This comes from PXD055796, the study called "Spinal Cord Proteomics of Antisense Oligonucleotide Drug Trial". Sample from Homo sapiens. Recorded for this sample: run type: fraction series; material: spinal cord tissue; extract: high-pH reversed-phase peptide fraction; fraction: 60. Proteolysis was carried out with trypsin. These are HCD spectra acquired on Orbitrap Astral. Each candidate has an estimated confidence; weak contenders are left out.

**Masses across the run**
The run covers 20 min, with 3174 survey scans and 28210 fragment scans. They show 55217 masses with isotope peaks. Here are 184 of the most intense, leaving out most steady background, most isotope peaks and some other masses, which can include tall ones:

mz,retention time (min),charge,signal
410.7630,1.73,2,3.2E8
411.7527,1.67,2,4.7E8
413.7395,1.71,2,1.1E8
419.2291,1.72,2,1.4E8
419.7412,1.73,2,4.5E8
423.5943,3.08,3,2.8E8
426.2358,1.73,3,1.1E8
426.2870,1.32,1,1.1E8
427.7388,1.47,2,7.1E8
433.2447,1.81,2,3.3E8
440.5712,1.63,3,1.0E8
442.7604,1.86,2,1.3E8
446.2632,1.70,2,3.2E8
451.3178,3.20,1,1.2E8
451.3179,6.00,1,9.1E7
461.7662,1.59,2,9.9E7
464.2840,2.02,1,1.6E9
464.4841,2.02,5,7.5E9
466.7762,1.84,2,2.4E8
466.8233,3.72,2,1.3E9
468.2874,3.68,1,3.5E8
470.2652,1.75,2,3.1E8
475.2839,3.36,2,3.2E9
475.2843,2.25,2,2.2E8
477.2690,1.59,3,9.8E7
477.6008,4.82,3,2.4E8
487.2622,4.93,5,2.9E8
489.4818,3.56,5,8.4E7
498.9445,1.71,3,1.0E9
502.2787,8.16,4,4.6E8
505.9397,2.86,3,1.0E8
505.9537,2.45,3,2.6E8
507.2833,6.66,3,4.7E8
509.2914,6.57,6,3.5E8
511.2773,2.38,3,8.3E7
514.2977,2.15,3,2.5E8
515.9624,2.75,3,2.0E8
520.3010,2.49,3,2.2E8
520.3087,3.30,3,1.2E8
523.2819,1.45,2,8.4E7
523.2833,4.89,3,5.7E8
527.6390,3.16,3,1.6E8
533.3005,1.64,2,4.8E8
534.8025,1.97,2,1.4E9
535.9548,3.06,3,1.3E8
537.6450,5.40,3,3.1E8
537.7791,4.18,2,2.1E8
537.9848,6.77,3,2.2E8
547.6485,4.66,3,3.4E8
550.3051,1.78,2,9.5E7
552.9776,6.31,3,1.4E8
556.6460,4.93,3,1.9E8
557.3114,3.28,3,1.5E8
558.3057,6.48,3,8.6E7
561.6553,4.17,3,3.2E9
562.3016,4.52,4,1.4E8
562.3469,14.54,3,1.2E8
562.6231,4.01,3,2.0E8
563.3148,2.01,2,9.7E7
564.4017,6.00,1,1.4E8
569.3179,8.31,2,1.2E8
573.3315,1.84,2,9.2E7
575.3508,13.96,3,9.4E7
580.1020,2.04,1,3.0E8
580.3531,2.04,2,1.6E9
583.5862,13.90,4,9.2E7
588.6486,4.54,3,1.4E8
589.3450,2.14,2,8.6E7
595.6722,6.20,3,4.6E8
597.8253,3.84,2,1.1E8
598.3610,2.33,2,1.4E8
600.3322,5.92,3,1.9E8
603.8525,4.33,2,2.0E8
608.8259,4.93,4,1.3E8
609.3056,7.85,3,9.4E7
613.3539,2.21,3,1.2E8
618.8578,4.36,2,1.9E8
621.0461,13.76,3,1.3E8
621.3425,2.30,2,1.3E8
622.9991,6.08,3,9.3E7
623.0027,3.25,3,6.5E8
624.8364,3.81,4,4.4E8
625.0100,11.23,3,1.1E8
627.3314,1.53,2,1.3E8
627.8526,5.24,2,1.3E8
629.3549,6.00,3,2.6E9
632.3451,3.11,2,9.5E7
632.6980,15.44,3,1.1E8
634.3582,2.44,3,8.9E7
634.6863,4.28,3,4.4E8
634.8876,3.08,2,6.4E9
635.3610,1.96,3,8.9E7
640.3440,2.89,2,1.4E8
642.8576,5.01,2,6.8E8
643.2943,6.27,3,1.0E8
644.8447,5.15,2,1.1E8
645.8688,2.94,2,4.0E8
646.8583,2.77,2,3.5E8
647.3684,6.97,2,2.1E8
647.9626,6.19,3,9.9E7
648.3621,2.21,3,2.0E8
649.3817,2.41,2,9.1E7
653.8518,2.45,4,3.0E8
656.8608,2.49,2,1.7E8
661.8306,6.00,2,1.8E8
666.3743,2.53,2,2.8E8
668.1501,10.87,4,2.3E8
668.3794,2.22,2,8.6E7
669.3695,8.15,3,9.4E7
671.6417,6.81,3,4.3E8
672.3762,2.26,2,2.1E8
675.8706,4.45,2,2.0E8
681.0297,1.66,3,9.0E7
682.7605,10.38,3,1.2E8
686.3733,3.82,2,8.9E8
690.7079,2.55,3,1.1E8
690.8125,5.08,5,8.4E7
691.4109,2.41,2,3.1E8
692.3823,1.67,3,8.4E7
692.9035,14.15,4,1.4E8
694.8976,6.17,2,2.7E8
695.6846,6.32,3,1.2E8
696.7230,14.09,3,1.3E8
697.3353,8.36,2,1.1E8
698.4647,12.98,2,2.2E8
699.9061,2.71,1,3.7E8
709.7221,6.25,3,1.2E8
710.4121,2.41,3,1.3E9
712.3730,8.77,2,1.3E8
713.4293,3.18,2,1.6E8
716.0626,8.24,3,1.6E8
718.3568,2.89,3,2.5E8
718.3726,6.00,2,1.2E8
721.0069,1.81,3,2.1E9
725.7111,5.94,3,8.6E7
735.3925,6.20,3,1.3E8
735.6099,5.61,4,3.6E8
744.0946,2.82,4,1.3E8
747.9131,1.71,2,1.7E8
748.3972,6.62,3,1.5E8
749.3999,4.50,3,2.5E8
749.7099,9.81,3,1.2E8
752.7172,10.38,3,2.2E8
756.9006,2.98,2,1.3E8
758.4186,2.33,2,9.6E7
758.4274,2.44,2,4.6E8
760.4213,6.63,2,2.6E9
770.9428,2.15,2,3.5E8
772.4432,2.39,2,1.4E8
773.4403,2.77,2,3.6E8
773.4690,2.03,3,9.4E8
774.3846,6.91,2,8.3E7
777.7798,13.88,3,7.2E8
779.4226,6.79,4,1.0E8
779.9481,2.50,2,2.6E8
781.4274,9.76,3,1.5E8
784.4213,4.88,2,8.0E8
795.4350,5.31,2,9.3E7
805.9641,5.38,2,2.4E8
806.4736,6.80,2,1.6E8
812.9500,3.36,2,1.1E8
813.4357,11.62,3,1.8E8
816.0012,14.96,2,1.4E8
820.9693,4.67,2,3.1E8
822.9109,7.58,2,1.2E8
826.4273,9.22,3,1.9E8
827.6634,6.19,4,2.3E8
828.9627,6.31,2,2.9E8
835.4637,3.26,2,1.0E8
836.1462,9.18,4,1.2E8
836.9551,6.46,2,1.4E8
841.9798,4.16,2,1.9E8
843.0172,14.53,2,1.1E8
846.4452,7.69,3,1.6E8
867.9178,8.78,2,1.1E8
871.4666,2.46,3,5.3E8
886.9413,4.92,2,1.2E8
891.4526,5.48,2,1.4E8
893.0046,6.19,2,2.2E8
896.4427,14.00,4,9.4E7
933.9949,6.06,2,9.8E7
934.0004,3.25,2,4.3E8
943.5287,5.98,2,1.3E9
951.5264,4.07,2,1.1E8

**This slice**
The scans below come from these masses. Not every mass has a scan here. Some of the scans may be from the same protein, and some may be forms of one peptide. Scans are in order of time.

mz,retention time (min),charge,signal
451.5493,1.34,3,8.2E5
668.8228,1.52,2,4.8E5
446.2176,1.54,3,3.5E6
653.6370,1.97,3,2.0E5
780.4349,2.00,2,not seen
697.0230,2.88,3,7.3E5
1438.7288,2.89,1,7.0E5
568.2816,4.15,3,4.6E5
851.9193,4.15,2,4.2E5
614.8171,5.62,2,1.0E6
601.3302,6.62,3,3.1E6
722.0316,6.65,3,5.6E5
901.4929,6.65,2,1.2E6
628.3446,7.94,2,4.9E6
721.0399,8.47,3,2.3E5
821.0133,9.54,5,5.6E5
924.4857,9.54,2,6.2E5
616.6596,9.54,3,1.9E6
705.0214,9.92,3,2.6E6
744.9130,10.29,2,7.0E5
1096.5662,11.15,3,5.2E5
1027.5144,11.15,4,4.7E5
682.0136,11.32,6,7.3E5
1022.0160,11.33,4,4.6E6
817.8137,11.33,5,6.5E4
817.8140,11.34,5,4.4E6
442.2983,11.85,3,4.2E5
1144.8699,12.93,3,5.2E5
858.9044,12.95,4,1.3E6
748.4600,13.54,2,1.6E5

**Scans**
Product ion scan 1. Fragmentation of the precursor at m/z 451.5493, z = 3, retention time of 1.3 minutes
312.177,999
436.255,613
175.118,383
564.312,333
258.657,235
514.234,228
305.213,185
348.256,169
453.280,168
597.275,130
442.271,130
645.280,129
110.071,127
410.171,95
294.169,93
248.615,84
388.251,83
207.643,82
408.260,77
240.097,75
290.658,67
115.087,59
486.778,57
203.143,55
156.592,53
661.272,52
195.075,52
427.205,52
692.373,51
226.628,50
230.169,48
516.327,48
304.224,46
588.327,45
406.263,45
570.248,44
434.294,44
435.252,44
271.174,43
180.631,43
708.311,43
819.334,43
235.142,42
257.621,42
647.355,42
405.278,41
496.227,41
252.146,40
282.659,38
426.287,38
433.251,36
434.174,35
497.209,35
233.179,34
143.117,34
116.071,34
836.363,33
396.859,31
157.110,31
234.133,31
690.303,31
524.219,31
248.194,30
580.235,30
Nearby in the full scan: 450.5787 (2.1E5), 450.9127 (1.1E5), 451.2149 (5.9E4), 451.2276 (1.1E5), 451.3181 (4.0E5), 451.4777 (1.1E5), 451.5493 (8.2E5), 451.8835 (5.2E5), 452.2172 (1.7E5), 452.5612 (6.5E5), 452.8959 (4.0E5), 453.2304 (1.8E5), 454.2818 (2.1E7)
Peak assignments: y1+ +R (175.118), y2+ +H (312.177), y2++ (156.592), y3+ +D (427.205), y4+ +S (514.234), y4++ (257.621), y5+ +M[+15.9949] (661.272), b1+ +[+304.2071]-M (436.255), b2+ +Q (564.312), b3+ +Q (692.373), y2-H2O+ (294.169), y3-NH3+ (410.171), y4-H2O+ (496.227), y4-NH3+ (497.209), y4-H2O++ (248.615), y5-CH4SO+ (597.275), a1+ (408.260), imm H (110.071), intact tag (305.213)
First choice: [+304.2071]-MQQM[+15.9949]SDHR 99%
Source protein: N(G),N(G)-dimethylarginine dimethylaminohydrolase 1 (DDAH1, O94760)

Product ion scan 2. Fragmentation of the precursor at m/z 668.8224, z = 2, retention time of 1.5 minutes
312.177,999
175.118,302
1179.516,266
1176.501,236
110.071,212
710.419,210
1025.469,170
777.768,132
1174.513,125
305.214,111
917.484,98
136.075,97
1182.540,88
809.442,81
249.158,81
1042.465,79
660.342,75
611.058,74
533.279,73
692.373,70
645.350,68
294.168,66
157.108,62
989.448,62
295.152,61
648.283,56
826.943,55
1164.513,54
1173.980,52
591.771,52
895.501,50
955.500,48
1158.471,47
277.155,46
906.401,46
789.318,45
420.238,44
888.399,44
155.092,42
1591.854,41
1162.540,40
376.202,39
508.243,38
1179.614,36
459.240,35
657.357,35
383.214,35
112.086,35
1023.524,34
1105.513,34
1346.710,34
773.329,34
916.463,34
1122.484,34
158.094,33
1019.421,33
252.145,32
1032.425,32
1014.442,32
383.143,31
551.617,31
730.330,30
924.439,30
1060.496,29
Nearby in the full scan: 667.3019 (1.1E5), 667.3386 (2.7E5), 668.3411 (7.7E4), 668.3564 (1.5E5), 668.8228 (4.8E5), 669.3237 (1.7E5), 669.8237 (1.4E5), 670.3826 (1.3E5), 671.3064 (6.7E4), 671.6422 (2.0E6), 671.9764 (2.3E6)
Relative to scan 1, this peptide measures about 16.00 Da lighter. Shared peaks include that scan's b3+, y1+ and y2+.
Peak assignments: y1+ +R (175.118), y2+ +H (312.177), y6+ (773.329), b3+ +[+304.2071]-MQQ (692.373), b6+ +MSD (1025.469), b7+ +H (1162.540), y1-H2O+ (157.108), y1-NH3+ (158.094), y2-H2O+ (294.168), y2-NH3+ (295.152), imm H (110.071), imm R-NH3 (112.086), intact tag (305.214)
First choice: [+304.2071]-MQQMSDHR 95%
Source protein: N(G),N(G)-dimethylarginine dimethylaminohydrolase 1 (DDAH1, O94760)

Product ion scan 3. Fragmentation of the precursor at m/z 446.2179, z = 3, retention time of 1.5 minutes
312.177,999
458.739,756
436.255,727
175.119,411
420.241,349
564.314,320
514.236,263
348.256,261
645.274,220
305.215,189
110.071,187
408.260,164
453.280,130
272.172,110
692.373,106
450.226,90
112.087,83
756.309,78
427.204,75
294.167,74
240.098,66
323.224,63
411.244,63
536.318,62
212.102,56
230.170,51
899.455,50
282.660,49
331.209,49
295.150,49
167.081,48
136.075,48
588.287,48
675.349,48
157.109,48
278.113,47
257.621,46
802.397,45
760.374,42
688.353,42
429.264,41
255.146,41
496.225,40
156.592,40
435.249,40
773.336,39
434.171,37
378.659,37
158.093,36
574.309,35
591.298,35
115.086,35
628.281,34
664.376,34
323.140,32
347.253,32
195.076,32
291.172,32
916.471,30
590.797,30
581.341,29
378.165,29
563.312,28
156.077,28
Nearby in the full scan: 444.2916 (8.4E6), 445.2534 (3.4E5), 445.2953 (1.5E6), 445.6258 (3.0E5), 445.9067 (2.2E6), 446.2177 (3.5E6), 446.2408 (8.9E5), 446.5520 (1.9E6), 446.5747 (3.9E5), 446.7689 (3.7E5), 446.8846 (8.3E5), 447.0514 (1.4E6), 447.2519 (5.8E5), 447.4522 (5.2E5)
Same neutral mass as scan 2, at another charge and at about the same time. Shared peaks include that scan's b3+, y1+, y2+ and y6+.
Peak assignments: y1+ +R (175.119), y2+ +H (312.177), y2++ (156.592), y3+ +D (427.204), y4+ +S (514.236), y4++ (257.621), y5+ +M (645.274), y5++ (323.140), y6+ +Q (773.336), b1+ +[+304.2071]-M (436.255), b2+ +Q (564.314), b3+ +Q (692.373), y1-H2O+ (157.109), y1-NH3+ (158.093), y2-H2O+ (294.167), y2-NH3+ (295.150), y4-H2O+ (496.225), y6-NH3+ (756.309), y6-H2O++ (378.165), y6-NH3++ (378.659), b3-NH3+ (675.349), a1+ (408.260), a2+ (536.318), a3+ (664.376), imm H (110.071), imm R-NH3 (112.087), intact tag (305.215)
First choice: [+304.2071]-MQQMSDHR 99%
Source protein: N(G),N(G)-dimethylarginine dimethylaminohydrolase 1 (DDAH1, O94760)

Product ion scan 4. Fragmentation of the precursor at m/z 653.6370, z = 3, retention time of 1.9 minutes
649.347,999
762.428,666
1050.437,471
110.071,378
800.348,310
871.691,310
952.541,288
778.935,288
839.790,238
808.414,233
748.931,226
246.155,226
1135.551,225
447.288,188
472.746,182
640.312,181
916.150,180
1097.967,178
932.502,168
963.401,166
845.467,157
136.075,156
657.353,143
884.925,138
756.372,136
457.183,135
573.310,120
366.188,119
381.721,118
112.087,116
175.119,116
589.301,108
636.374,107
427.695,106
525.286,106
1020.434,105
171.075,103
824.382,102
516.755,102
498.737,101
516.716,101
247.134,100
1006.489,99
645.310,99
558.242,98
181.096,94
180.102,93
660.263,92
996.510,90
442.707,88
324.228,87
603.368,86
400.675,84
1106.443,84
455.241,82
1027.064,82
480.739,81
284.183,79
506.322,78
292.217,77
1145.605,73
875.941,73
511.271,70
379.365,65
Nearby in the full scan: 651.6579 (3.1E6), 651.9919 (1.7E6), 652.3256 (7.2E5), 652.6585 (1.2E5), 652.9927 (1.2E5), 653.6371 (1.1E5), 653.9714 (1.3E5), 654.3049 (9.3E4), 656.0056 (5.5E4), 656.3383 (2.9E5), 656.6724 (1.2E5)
Peak assignments: y1+ +R (175.119), y2+ +A (246.155), y4+ +QH (511.271), y5+ +E (640.312), y6+ +C[+57.0215] (800.348), y6++ (400.675), y7+ +Y (963.401), y8+ +S (1050.437), b2+ +[+304.2071]-AA (447.288), b4+ +SD (649.347), b5+ +L (762.428), y3-NH3+ (366.188), y8-H2O++ (516.716), b6-CH4SO+ (845.467), b7-CH4SO+ (932.502), a3+ (506.322), imm H (110.071), imm R-NH3 (112.087), imm Y (136.075)
First choice: [+304.2071]-AASDLM[+15.9949]SYC[+57.0215]EQHAR 99%
Source protein: Guanine nucleotide-binding protein G(I)/G(S)/G(O) subunit gamma-7 (GNG7, O60262)

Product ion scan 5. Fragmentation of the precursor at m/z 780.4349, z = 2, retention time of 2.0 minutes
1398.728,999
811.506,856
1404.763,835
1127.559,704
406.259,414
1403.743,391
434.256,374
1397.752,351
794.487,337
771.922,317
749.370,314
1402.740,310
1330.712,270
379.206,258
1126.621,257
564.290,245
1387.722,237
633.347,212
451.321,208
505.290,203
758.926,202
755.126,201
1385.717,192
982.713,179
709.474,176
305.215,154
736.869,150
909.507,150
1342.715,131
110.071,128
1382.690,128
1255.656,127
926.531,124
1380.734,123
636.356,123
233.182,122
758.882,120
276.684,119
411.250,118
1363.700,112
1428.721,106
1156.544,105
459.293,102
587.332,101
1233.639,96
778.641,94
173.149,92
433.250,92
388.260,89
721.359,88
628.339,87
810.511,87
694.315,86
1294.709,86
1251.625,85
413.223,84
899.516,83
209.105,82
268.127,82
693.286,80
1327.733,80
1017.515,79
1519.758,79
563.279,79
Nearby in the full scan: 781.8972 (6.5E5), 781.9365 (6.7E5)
Peak assignments: y1+ +K[+304.2071] (451.321), y4+ +GFR (811.506), y4++ (406.259), y5+ +D (926.531), y7+ +AE (1126.621), b1+ +[+304.2071]-E (434.256), b2+ +A (505.290), b4+ +ED (749.370), y4-NH3+ (794.487), y5-NH3+ (909.507), precursor-NH3++ (771.922), intact tag (305.215)
First choice: [+304.2071]-EAEDGFRK[+304.2071] 98%
Source protein: Protein kinase C and casein kinase substrate in neurons protein 1 (PACSIN1, Q9BY11) (or a close relative)

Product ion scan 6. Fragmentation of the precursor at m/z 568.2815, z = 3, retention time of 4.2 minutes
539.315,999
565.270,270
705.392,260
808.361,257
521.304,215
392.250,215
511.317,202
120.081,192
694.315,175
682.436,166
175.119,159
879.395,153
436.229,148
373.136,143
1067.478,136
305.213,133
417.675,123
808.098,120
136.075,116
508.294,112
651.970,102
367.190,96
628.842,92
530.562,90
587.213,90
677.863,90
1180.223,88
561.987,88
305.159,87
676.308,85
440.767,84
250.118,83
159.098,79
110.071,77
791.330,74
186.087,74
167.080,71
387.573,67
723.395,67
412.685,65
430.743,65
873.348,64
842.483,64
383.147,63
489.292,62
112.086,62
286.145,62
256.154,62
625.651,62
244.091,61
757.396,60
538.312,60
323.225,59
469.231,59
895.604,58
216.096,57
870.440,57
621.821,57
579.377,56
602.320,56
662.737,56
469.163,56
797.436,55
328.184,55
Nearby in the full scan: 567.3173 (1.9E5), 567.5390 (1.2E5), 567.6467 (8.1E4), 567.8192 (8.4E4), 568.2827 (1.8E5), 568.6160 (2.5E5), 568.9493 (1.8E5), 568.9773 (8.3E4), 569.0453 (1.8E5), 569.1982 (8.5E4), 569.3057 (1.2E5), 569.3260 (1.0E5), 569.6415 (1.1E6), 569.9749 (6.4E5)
Peak assignments: y1+ +R (175.119), y3+ +NF (436.229), y4+ +E (565.270), y5+ +E (694.315), y6+ +N (808.361), y7+ +A (879.395), y9+ +ST (1067.478), b1+ +[+304.2071]-S (392.250), b2+ +F (539.315), b4+ +PS (723.395), y2-NH3+ (305.159), y5-H2O+ (676.308), y6-NH3+ (791.330), b2-H2O+ (521.304), b4-H2O+ (705.392), a2+ (511.317), internal AN (186.087), internal NE-CO (216.096), internal NE (244.091), internal NEE (373.136), imm R-NH3 (112.086), imm F (120.081), intact tag (305.213)
First choice: [+304.2071]-SFPSTANEENFR 99%
Source protein: Tensin-1 (TNS1, Q9HBL0)

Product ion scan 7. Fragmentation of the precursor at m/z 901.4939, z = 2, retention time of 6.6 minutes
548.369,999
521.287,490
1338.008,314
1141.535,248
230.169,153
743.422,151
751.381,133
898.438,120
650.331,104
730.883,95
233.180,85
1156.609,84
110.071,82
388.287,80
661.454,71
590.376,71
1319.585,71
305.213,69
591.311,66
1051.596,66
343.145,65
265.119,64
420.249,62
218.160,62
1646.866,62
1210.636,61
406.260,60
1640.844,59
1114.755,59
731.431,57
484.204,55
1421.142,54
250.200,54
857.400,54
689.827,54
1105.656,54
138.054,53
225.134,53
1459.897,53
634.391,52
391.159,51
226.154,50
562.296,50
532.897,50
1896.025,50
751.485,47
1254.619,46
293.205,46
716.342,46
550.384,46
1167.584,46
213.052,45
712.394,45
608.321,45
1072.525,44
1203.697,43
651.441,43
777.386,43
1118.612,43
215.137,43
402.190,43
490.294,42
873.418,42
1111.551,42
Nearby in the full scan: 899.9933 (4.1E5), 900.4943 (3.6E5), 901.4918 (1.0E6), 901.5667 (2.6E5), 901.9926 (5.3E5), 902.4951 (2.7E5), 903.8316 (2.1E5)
Peak assignments: y2+ +PK[+304.2071] (548.369), y3+ +L (661.454), y6+ +FEN (1051.596), b1+ +[+304.2071]-T (406.260), b2+ +D (521.287), b3+ +E (650.331), b4+ +T (751.381), b5+ +F (898.438), b7+ +EN (1141.535), b8+ +L (1254.619), internal FEN (391.159), intact tag (305.213)
First choice: [+304.2071]-TDETFENLPK[+304.2071] 99%
Source protein: Ankyrin-2 (ANK2, Q01484)

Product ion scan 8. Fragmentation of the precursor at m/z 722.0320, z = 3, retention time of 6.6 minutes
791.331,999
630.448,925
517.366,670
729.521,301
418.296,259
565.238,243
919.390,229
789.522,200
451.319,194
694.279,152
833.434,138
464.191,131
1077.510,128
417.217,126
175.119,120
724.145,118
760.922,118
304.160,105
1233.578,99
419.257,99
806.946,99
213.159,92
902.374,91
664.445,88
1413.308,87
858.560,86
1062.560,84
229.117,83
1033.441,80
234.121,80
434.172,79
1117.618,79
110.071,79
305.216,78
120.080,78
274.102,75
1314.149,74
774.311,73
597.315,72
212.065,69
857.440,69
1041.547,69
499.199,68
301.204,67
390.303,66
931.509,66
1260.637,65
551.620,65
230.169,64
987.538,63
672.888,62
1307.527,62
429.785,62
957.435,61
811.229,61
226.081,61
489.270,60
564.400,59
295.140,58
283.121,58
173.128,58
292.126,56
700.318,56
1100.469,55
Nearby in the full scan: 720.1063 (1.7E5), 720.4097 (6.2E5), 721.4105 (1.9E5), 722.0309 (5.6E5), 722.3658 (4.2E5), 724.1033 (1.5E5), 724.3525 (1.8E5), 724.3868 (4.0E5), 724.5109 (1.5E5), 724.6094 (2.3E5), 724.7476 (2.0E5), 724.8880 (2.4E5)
Peak assignments: y1+ +R (175.119), y2+ +E (304.160), y3+ +C[+57.0215] (464.191), y4+ +T (565.238), y4++ (283.121), y5+ +E (694.279), y6+ +P (791.331), y7+ +Q (919.390), y8+ +N (1033.441), b1+ +[+304.2071]-L (418.296), b2+ +V (517.366), b3+ +I (630.448), b4+ +V (729.521), b5+ +E (858.560), y6-NH3+ (774.311), y7-NH3+ (902.374), a1+ (390.303), internal VI (213.159), internal VE (229.117), internal SAD (274.102), intact tag (305.216)
First choice: [+304.2071]-LVIVESADNQPETC[+57.0215]ER 99%
Source protein: Ankyrin-2 (ANK2, Q01484)

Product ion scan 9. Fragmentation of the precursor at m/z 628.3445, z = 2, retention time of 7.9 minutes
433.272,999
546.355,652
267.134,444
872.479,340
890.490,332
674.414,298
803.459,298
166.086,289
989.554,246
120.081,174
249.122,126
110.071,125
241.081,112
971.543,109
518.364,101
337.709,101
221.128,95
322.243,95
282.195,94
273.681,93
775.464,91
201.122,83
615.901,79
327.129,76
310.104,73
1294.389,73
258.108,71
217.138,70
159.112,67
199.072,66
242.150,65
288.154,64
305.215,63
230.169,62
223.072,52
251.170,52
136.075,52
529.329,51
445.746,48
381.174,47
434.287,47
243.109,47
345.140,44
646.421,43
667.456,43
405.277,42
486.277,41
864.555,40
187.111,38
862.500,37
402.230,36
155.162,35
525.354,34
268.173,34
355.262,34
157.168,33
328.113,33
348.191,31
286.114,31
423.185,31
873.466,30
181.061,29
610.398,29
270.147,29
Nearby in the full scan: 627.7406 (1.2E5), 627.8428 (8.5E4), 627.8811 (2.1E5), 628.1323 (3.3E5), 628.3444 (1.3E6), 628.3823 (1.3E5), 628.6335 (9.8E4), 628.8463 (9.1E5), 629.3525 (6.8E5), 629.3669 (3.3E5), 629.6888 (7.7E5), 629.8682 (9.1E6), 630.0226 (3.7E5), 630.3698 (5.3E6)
Peak assignments: y1+ +F (166.086), y2+ +T (267.134), b1+ +[+304.2071]-Q (433.272), b2+ +I (546.355), b3+ +Q (674.414), b4+ +E (803.459), b5+ +S (890.490), b6+ +V (989.554), y2-H2O+ (249.122), y3-H2O+ (348.191), b2-NH3+ (529.329), b5-H2O+ (872.479), b5-NH3+ (873.466), b6-H2O+ (971.543), a1+ (405.277), a2+ (518.364), a3+ (646.421), a4+ (775.464), internal VT (201.122), internal IQ (242.150), internal QE (258.108), internal SVT-H2O (270.147), internal SVT (288.154), internal QES-H2O (327.129), internal QES (345.140), imm F (120.081), intact tag (305.215)
First choice: [+304.2071]-QIQESVTF 99%
Source protein: Ankyrin-2 (ANK2, Q01484)

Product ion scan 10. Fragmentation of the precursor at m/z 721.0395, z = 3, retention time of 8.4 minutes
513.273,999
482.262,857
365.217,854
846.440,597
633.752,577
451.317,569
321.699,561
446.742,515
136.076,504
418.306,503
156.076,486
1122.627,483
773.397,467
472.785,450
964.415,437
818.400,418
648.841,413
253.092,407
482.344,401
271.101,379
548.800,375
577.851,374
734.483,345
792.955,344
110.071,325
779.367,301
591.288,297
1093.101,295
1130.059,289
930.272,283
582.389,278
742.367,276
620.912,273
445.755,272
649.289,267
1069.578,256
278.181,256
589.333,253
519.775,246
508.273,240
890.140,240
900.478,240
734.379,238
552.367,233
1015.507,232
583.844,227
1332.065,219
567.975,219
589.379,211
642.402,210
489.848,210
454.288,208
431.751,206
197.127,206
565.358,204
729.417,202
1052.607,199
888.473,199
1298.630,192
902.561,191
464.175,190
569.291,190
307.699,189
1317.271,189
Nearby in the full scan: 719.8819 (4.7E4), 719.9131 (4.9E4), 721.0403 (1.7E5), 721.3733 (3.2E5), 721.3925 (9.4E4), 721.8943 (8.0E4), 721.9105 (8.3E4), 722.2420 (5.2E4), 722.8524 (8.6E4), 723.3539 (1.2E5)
Peak assignments: y1+ +H (156.076), y2+ +D (271.101), b1+ +[+304.2071]-I (418.306), b3++ +SH (321.699), b4+ +S (729.417), b4++ (365.217), b5++ +Y (446.742), b6++ +A (482.262), y2-H2O+ (253.092), y10-NH3++ (591.288), b11-H2O++ (773.397), imm H (110.071), imm Y (136.076)
First choice: [+304.2071]-ISHSYAEIEQTITLDH 70%
Source protein: Ankyrin-2 (ANK2, Q01484), if the peptide is right

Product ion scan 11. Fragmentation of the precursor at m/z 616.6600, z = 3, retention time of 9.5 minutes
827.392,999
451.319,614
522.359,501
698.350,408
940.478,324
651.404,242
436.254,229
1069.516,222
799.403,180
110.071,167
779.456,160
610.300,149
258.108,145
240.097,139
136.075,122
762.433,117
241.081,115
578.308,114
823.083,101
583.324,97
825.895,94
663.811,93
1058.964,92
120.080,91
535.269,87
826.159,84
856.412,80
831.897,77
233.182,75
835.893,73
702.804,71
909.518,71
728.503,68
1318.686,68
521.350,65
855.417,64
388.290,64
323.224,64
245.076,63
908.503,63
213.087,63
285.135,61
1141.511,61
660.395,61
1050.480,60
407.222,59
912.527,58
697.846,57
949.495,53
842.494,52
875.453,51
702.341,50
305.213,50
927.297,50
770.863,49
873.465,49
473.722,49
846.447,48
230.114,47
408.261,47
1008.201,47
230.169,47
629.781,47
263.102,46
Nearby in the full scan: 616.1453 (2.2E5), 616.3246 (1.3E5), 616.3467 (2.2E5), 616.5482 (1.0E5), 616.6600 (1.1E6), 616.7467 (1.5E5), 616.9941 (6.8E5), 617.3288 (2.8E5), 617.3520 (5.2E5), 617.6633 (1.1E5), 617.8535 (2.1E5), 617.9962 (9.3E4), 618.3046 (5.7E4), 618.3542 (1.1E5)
Peak assignments: y1+ +K[+304.2071] (451.319), y2+ +A (522.359), y3+ +E (651.404), y4+ +Q (779.456), y5+ +E (908.503), b1+ +[+304.2071]-M (436.254), b2+ +F (583.324), b3+ +D (698.350), b4+ +E (827.392), b5+ +L (940.478), b6+ +E (1069.516), y4-NH3+ (762.433), a1+ (408.261), a4+ (799.403), internal EQ-CO (230.114), internal EQ-H2O (240.097), internal DE (245.076), internal EQ (258.108), internal FD (263.102), imm F (120.080), intact tag (305.213)
First choice: [+304.2071]-MFDELEQEAK[+304.2071] 99%
Source protein: Ankyrin-2 (ANK2, Q01484)

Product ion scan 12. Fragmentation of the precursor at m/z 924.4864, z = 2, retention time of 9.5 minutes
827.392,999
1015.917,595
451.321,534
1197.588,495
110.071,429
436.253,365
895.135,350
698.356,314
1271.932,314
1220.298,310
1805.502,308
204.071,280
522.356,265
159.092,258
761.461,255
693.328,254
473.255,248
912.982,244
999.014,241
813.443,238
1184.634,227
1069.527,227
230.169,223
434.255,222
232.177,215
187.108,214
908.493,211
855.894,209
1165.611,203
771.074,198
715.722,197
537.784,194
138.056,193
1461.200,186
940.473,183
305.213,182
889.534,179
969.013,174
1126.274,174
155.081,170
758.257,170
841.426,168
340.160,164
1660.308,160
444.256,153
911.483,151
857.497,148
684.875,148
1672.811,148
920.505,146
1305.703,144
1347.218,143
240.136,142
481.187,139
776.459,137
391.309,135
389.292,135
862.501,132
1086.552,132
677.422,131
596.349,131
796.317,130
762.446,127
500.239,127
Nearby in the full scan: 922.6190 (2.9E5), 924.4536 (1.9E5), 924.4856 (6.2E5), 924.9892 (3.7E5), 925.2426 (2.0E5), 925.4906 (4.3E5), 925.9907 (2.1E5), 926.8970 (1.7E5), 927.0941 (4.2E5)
Same neutral mass as scan 11, in a different charge state and at about the same time. The peaks in common include that scan's b1+, b3+, b4+, b5+, b6+, y1+, y2+ and y5+.
Peak assignments: y1+ +K[+304.2071] (451.321), y2+ +A (522.356), y5+ +EQE (908.493), b1+ +[+304.2071]-M (436.253), b3+ +FD (698.356), b4+ +E (827.392), b5+ +L (940.473), b6+ +E (1069.527), b7+ +Q (1197.588), y4-H2O+ (761.461), y4-NH3+ (762.446), intact tag (305.213)
First choice: [+304.2071]-MFDELEQEAK[+304.2071] 99%
Source protein: Ankyrin-2 (ANK2, Q01484)

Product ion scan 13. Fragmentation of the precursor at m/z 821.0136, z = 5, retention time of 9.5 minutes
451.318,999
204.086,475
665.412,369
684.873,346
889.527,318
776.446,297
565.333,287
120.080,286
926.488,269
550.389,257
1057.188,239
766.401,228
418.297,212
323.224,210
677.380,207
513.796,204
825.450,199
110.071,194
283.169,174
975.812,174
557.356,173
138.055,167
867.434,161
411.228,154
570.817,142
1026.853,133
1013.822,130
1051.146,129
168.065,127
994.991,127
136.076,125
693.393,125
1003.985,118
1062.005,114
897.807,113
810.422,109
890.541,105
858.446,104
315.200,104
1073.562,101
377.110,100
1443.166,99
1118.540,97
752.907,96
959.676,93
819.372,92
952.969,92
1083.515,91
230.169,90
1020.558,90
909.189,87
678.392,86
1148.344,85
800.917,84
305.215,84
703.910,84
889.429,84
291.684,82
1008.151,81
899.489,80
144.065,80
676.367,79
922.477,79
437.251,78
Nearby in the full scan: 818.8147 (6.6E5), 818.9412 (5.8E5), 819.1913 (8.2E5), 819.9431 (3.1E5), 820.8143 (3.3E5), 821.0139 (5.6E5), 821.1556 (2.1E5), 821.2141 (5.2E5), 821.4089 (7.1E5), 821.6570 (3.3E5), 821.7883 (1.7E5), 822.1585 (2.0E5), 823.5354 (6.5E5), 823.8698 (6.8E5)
Peak assignments: y1+ +K[+304.2071] (451.318), y4++ +ETK[+304.2071] (557.356), y8++ (825.450), y19+++ (1013.822), b1+ +[+304.2071]-L (418.297), b2+ +M[+15.9949] (565.333), b3+ +Q (693.393), b14++ (1062.005), b15++ +L (1118.540), b3-NH3+ (676.367), imm Y (136.076), intact tag (305.215)
First choice: [+304.2071]-LM[+15.9949]QQLQDLEEC[+57.0215]REELDTDEYEETK[+304.2071]K[+304.2071] 90%
Source protein: Protein LZIC (LZIC, Q8WZA0)

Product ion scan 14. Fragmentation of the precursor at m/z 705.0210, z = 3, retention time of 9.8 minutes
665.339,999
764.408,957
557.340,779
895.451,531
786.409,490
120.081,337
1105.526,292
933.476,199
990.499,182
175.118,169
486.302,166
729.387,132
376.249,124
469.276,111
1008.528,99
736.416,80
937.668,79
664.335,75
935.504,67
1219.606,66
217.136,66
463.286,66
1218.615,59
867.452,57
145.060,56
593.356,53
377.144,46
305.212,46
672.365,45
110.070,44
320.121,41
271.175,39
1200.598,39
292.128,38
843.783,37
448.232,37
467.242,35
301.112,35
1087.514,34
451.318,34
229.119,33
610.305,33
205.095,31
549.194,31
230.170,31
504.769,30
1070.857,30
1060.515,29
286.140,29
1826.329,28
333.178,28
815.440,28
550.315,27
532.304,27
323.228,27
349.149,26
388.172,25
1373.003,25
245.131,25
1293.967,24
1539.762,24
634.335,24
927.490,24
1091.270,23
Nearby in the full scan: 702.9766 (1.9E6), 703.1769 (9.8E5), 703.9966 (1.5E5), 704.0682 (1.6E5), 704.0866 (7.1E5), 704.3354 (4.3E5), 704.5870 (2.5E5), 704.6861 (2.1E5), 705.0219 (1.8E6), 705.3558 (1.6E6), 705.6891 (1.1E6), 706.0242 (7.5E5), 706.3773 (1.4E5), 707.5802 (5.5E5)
Peak assignments: y1+ +R (175.118), y4+ +PTL (486.302), y5+ +A (557.340), y6+ +D (672.365), y7+ +G (729.387), y8+ +G (786.409), y9+ +F (933.476), y9++ (467.242), y10+ +G (990.499), y11+ +N[+0.9840] (1105.526), y12+ +L (1218.615), b1+ +[+304.2071]-A (376.249), b2+ +S (463.286), b3+ +S (550.315), b4+ +D (665.339), b5+ +V (764.408), b6+ +M (895.451), b7+ +L (1008.528), y2-NH3+ (271.175), y4-NH3+ (469.276), y11-H2O+ (1087.514), y12-H2O+ (1200.598), b3-H2O+ (532.304), a5+ (736.416), a6+ (867.452), internal GF (205.095), internal ML-CO (217.136), internal LN[+0.9840] (229.119), internal ML (245.131), internal LN[+0.9840]G (286.140), internal GGDA (301.112), internal N[+0.9840]GF (320.121), internal N[+0.9840]GFG (377.144), imm F (120.081), intact tag (305.212)
First choice: [+304.2071]-ASSDVMLN[+0.9840]GFGGDAPTLR 99%
Source protein: Ankyrin-2 (ANK2, Q01484)

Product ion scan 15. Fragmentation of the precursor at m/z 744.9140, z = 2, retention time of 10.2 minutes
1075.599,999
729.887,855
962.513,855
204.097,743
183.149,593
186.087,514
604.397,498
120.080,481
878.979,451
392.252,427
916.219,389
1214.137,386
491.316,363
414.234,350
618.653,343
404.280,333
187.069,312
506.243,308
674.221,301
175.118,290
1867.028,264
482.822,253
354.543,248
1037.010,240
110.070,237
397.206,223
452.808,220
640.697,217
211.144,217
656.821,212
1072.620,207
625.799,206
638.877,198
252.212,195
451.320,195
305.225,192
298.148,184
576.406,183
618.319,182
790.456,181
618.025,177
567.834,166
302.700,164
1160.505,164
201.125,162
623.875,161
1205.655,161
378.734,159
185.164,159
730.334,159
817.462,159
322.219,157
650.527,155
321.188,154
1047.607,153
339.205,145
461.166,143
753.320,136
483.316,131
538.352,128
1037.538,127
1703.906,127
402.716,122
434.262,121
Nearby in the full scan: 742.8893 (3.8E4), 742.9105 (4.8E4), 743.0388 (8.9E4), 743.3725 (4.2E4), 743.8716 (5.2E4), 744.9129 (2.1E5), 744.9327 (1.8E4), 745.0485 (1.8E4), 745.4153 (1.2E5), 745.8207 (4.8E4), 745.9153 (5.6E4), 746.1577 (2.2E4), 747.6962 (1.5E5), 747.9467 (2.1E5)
Peak assignments: y2+ +QG (204.097), y4+ +PL (414.234), b1+ +[+304.2071]-S (392.252), b2+ +V (491.316), b3+ +L (604.397), b5+ +EG (790.456), b7+ +GD (962.513), b8+ +I (1075.599), y2-H2O+ (186.087), y2-NH3+ (187.069), y4-NH3+ (397.206), a3+ (576.406), a8+ (1047.607), internal PLQ (339.205)
First choice: [+304.2071]-SVLEGGDIPLQG 99%
Source protein: Sorbin and SH3 domain-containing protein 1 (SORBS1, Q9BX66)

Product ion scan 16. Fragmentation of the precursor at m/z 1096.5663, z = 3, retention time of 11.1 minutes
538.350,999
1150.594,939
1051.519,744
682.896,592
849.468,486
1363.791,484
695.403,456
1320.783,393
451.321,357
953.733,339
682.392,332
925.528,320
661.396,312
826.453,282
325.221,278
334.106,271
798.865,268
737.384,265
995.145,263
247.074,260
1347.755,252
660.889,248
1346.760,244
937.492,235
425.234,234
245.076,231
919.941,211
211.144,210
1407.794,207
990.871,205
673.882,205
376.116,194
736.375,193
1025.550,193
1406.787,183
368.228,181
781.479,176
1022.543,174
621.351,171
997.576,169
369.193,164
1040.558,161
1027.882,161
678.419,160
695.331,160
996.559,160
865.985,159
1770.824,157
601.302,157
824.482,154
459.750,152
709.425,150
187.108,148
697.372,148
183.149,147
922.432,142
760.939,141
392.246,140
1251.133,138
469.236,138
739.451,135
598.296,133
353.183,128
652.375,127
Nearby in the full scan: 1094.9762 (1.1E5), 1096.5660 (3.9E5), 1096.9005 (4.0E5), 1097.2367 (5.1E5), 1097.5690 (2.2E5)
Peak assignments: y1+ +K[+304.2071] (451.321), y2+ +S (538.350), y15++ (1025.550), b1+ +[+304.2071]-S (392.246), b3+ +TQ (621.351), b4+ +D (736.375), b5+ +L (849.468), b7+ +SD (1051.519), b8+ +V (1150.594), y6-NH3+ (1022.543), internal SMD (334.106), internal MDE (376.116), b4+ iso1 (737.384)
First choice: [+304.2071]-STQDLSDVSMDEVGIPLRN[+0.9840]TERSK[+304.2071] as its M+1 isotope 80%
Source protein: Sorbin and SH3 domain-containing protein 1 (SORBS1, Q9BX66), if the peptide is right

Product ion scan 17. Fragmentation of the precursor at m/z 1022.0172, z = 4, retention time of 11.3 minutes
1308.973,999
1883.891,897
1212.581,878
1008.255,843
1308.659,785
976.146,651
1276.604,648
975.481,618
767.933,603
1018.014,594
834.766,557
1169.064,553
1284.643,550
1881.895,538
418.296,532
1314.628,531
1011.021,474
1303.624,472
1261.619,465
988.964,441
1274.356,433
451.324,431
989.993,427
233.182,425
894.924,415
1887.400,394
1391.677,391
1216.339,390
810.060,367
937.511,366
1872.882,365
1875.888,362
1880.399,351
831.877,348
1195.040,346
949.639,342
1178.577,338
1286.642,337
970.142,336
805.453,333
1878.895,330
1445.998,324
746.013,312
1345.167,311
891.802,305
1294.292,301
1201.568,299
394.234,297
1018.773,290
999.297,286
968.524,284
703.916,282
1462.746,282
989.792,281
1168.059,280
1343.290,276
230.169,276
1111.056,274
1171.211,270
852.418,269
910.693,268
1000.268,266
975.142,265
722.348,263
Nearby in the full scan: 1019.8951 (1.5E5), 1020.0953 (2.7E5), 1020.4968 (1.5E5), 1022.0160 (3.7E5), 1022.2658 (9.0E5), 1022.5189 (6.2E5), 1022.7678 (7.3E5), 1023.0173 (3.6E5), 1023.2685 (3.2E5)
Peak assignments: y1+ +K[+304.2071] (451.324), y7++ (767.933), y18++ (1462.746), y18+++ (975.481), b1+ +[+304.2071]-L (418.296), b4+ +MQQ (805.453), b16++ (1168.059)
First choice: [+304.2071]-LMQQLQDLEEC[+57.0215]REELDTDEYEETK[+304.2071]K[+304.2071] 90%
Source protein: Protein LZIC (LZIC, Q8WZA0)

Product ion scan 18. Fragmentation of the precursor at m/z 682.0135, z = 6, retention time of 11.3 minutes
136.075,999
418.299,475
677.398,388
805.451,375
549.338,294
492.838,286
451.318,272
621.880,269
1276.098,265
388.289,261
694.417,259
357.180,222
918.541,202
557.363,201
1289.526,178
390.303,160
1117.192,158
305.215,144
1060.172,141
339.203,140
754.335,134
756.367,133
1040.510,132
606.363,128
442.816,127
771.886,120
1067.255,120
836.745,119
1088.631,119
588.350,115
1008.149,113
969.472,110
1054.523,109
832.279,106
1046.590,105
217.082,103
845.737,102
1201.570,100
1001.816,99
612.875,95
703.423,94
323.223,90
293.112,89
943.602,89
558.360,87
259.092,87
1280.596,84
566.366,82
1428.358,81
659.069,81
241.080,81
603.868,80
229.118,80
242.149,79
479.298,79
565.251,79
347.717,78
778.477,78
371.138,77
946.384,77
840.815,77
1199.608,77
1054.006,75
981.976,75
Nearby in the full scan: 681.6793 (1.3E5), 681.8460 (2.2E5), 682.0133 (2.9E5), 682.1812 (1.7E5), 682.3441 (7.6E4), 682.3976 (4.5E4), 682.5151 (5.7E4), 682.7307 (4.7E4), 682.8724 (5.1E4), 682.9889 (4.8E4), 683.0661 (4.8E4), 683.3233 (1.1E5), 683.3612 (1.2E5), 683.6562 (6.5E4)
Peak assignments: y1+ +K[+304.2071] (451.318), y3++ +TK[+304.2071] (492.838), y4++ +E (557.363), y5++ +E (621.880), y6++ +Y (703.423), b1+ +[+304.2071]-L (418.299), b2+ +M (549.338), b3+ +Q (677.398), b4+ +Q (805.451), b5+ +L (918.541), b6+ +Q (1046.590), b14++ (1054.006), b18++ (1276.098), y5-H2O++ (612.875), y6-H2O++ (694.417), a1+ (390.303), internal DT (217.082), internal DL (229.118), internal EE-H2O (241.080), internal QL (242.149), internal EE (259.092), internal EY (293.112), imm Y (136.075), intact tag (305.215)
First choice: [+304.2071]-LMQQLQDLEEC[+57.0215]REELDTDEYEETK[+304.2071]K[+304.2071] as its M+2 isotope 99%
Source protein: Protein LZIC (LZIC, Q8WZA0)

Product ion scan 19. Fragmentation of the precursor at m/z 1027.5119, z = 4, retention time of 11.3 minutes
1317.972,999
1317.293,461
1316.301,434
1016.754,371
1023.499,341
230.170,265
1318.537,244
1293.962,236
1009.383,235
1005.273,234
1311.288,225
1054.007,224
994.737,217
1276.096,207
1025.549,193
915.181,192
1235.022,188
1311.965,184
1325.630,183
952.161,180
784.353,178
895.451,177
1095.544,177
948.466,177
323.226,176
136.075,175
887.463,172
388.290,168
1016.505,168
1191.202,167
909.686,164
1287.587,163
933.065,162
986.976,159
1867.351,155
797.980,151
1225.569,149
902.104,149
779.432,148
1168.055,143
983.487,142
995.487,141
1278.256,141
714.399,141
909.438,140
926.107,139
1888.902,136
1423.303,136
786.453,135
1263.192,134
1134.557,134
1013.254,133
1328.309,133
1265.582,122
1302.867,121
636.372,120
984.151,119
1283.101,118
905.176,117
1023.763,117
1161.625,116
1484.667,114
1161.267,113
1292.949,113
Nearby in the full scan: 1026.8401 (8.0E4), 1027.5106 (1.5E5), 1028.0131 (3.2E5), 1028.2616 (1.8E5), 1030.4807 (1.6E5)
Peak assignments: y6++ (714.399), y16+++ (902.104), b7+ (1161.625), b14++ (1054.007), b16++ +LD (1168.055), b18++ +TD (1276.096), imm Y (136.075)
First choice: [+304.2071]-LMQQLQDLEEC[+57.0215]REELDTDEYEETK[+304.2071]K[+304.2071], carrying a sodium ion in place of a proton (+21.982 Da) at an undetermined site 40%
Source protein: Protein LZIC (LZIC, Q8WZA0), if the peptide is right

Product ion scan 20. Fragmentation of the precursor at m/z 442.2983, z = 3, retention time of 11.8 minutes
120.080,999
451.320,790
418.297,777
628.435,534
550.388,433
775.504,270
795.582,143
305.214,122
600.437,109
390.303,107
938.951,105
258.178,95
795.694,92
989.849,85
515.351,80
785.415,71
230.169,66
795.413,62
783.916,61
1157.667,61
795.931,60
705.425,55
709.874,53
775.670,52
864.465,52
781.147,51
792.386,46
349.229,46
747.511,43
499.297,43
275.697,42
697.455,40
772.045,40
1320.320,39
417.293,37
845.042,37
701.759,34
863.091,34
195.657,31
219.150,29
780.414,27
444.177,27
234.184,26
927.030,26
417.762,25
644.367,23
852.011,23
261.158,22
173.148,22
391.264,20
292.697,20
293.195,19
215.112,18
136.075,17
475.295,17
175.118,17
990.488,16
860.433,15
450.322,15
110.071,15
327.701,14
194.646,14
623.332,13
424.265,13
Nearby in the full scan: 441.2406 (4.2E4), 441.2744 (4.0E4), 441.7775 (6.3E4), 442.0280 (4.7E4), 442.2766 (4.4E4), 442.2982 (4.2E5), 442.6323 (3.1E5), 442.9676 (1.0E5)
Peak assignments: none made
First choice: not identified

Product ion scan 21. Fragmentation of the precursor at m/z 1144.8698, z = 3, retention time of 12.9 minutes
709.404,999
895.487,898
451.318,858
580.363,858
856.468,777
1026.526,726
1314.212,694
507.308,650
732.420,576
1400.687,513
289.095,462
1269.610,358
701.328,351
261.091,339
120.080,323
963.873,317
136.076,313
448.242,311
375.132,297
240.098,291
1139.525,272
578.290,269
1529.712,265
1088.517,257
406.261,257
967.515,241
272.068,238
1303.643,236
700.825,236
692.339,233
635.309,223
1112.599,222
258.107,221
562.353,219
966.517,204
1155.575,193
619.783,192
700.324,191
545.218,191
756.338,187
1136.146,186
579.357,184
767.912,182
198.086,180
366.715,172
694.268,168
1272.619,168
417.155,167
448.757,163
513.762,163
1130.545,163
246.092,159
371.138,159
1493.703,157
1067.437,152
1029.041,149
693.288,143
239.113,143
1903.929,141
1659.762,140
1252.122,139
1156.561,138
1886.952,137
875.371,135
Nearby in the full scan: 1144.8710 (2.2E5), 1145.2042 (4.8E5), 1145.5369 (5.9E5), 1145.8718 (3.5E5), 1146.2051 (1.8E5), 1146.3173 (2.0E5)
Peak assignments: y1+ +K[+304.2071] (451.318), y2+ +E (580.363), y3+ +E (709.404), y4+ +F (856.468), y6+ +QQ (1112.599), y7+ +C[+57.0215] (1272.619), y8+ +Q (1400.687), y12+ (1903.929), y15++ +NME (1139.525), b1+ +[+304.2071]-T (406.261), b2+ +T (507.308), b4+ +PQ (732.420), b5+ +Y (895.487), b6+ +M (1026.526), b7+ +E (1155.575), b8+ +N (1269.610), b10+ +ME (1529.712), y2-H2O+ (562.353), y5-H2O+ (966.517), y5-NH3+ (967.515), y8-NH3++ (692.339), y10-NH3+ (1659.762), internal EQ-H2O (240.098), internal NM (246.092), internal EQ (258.107), internal ME (261.091), internal QC[+57.0215] (289.095), internal MEN (375.132), internal QC[+57.0215]Q (417.155), imm F (120.080), imm Y (136.076)
First choice: [+304.2071]-TTPQYMENMEQVFEQC[+57.0215]QQFEEK[+304.2071] 99%
Source protein: Protein kinase C and casein kinase substrate in neurons protein 1 (PACSIN1, Q9BY11)

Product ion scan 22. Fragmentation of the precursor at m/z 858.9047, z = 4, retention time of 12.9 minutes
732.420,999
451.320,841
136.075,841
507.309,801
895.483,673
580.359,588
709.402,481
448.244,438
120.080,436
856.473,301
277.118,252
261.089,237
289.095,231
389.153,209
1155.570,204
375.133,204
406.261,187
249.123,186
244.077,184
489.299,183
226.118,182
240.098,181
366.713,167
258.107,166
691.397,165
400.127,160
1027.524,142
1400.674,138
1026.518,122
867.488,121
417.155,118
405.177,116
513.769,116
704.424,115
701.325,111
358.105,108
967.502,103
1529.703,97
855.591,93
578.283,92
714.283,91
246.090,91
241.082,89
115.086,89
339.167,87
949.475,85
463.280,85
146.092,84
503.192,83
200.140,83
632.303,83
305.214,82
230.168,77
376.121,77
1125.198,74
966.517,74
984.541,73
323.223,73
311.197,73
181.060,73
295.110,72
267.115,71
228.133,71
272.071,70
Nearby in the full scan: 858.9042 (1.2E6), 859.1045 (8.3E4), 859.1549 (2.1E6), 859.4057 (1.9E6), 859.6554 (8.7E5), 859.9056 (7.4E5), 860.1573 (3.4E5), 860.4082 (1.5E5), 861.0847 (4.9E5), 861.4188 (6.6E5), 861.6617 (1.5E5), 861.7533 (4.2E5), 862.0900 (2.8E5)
The same neutral mass as scan 21, in a different charge state and at about the same time. The peaks in common include that scan's b5+, b6+, b7+, b10+, y1+, y2+, y3+ and y4+.
Peak assignments: y1+ +K[+304.2071] (451.320), y2+ +E (580.359), y3+ +E (709.402), y4+ +F (856.473), y5+ +Q (984.541), b1+ +[+304.2071]-T (406.261), b2+ +T (507.309), b4+ +PQ (732.420), b5+ +Y (895.483), b6+ +M (1026.518), b7+ +E (1155.570), b10+ +NME (1529.703), y3-H2O+ (691.397), y5-H2O+ (966.517), y5-NH3+ (967.502), b2-H2O+ (489.299), a4+ (704.424), a5+ (867.488), internal QV-CO (200.140), internal PQ (226.118), internal QV (228.133), internal EQ-H2O (240.098), internal NM (246.090), internal FE-CO (249.123), internal EQ (258.107), internal ME (261.089), internal YM-CO (267.115), internal FE (277.118), internal QC[+57.0215] (289.095), internal YM (295.110), internal MEN (375.133), internal FEQ (405.177), internal QC[+57.0215]Q (417.155), internal NMEQ (503.192), imm F (120.080), imm Y (136.075), intact tag (305.214), b6+ iso1 (1027.524)
First choice: [+304.2071]-TTPQYMENMEQVFEQC[+57.0215]QQFEEK[+304.2071] 99%
Source protein: Protein kinase C and casein kinase substrate in neurons protein 1 (PACSIN1, Q9BY11)

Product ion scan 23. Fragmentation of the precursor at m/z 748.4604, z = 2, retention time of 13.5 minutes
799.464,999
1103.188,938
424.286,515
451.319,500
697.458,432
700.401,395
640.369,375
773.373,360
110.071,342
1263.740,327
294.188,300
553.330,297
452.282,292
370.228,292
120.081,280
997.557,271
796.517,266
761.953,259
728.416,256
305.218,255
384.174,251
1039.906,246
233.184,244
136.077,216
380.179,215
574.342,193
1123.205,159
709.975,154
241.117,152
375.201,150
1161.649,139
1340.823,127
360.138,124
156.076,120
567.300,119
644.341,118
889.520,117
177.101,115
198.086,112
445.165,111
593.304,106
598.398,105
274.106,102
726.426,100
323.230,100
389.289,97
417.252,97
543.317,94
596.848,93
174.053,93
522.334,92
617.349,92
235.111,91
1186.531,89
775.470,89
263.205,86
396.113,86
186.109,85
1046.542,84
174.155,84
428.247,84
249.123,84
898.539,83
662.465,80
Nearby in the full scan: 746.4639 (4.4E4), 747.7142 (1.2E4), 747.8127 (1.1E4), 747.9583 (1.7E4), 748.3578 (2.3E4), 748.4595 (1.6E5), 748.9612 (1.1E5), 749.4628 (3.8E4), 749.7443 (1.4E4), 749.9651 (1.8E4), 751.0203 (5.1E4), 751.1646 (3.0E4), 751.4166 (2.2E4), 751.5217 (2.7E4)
Peak assignments: y1+ +K[+304.2071] (451.319), y2+ +F (598.398), y3+ +V (697.458), y4+ +V (796.517), b1+ +[+304.2071]-F (452.282), b2+ +T (553.330), b3+ +F (700.401), b4+ +V (799.464), b5+ +V (898.539), a1+ (424.286), imm F (120.081)
First choice: [+304.2071]-FTFVVFK[+304.2071] 99%
Source protein: Carnitine O-palmitoyltransferase 1, liver isoform (CPT1A, P50416)

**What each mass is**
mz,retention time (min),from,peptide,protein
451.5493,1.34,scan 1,[+304.2071]-MQQM[+15.9949]SDHR,DDAH1
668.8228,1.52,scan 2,[+304.2071]-MQQMSDHR,DDAH1
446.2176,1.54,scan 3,[+304.2071]-MQQMSDHR,DDAH1
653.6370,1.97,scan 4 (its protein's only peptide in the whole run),[+304.2071]-AASDLM[+15.9949]SYC[+57.0215]EQHAR,GNG7 (rests on one peptide)
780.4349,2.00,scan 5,[+304.2071]-EAEDGFRK[+304.2071],PACSIN1 (or a close relative)
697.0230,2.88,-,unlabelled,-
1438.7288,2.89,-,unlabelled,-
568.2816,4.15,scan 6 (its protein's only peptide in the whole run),[+304.2071]-SFPSTANEENFR,TNS1 (rests on one peptide)
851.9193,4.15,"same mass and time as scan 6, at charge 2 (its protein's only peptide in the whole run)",[+304.2071]-SFPSTANEENFR,TNS1 (rests on one peptide)
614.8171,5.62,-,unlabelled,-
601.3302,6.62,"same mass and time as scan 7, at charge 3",[+304.2071]-TDETFENLPK[+304.2071],ANK2
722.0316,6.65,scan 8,[+304.2071]-LVIVESADNQPETC[+57.0215]ER,ANK2
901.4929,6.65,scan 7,[+304.2071]-TDETFENLPK[+304.2071],ANK2
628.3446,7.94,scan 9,[+304.2071]-QIQESVTF,ANK2
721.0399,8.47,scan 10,[+304.2071]-ISHSYAEIEQTITLDH (uncertain),"ANK2, if the peptide is right"
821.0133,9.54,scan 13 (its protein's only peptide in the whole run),[+304.2071]-LM[+15.9949]QQLQDLEEC[+57.0215]REELDTDEYEETK[+304.2071]K[+304.2071],LZIC (rests on one peptide)
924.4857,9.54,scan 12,[+304.2071]-MFDELEQEAK[+304.2071],ANK2
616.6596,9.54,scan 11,[+304.2071]-MFDELEQEAK[+304.2071],ANK2
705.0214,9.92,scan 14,[+304.2071]-ASSDVMLN[+0.9840]GFGGDAPTLR,ANK2
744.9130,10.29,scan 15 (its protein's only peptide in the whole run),[+304.2071]-SVLEGGDIPLQG,SORBS1 (rests on one peptide)
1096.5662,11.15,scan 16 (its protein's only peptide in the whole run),[+304.2071]-STQDLSDVSMDEVGIPLRN[+0.9840]TERSK[+304.2071] as its M+1 isotope (uncertain),"SORBS1, if the peptide is right (rests on one peptide)"
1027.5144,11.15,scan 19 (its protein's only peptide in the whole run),"[+304.2071]-LMQQLQDLEEC[+57.0215]REELDTDEYEETK[+304.2071]K[+304.2071] plus a sodium ion in place of a proton (+21.982 Da), site not determined (only a guess)","LZIC, if the peptide is right (rests on one peptide)"
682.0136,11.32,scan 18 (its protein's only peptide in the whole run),[+304.2071]-LMQQLQDLEEC[+57.0215]REELDTDEYEETK[+304.2071]K[+304.2071] as its M+2 isotope,LZIC (rests on one peptide)
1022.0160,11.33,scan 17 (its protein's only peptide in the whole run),[+304.2071]-LMQQLQDLEEC[+57.0215]REELDTDEYEETK[+304.2071]K[+304.2071],LZIC (rests on one peptide)
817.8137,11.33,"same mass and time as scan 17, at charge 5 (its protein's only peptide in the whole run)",[+304.2071]-LMQQLQDLEEC[+57.0215]REELDTDEYEETK[+304.2071]K[+304.2071],LZIC (rests on one peptide)
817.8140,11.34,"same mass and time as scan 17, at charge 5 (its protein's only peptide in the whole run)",[+304.2071]-LMQQLQDLEEC[+57.0215]REELDTDEYEETK[+304.2071]K[+304.2071],LZIC (rests on one peptide)
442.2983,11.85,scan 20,unlabelled,-
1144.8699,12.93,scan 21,[+304.2071]-TTPQYMENMEQVFEQC[+57.0215]QQFEEK[+304.2071],PACSIN1
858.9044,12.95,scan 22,[+304.2071]-TTPQYMENMEQVFEQC[+57.0215]QQFEEK[+304.2071],PACSIN1
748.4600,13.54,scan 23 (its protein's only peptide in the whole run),[+304.2071]-FTFVVFK[+304.2071],CPT1A (rests on one peptide)

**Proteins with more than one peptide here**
- Scans 5, 21 and 22: 2 peptides of Protein kinase C and casein kinase substrate in neurons protein 1 (PACSIN1, Q9BY11). These scans cover residues 134-141 and 219-240 of its 444 residues. 1 of the peptides could also come from a close relative.
- Scans 7, 8, 9, 11, 12 and 14: 5 peptides of Ankyrin-2 (ANK2, Q01484). These scans cover residues 1242-1259, 1306-1313, 2597-2606, 2879-2888 and 3846-3861 of its 3957 residues. Scan 10 may belong here too.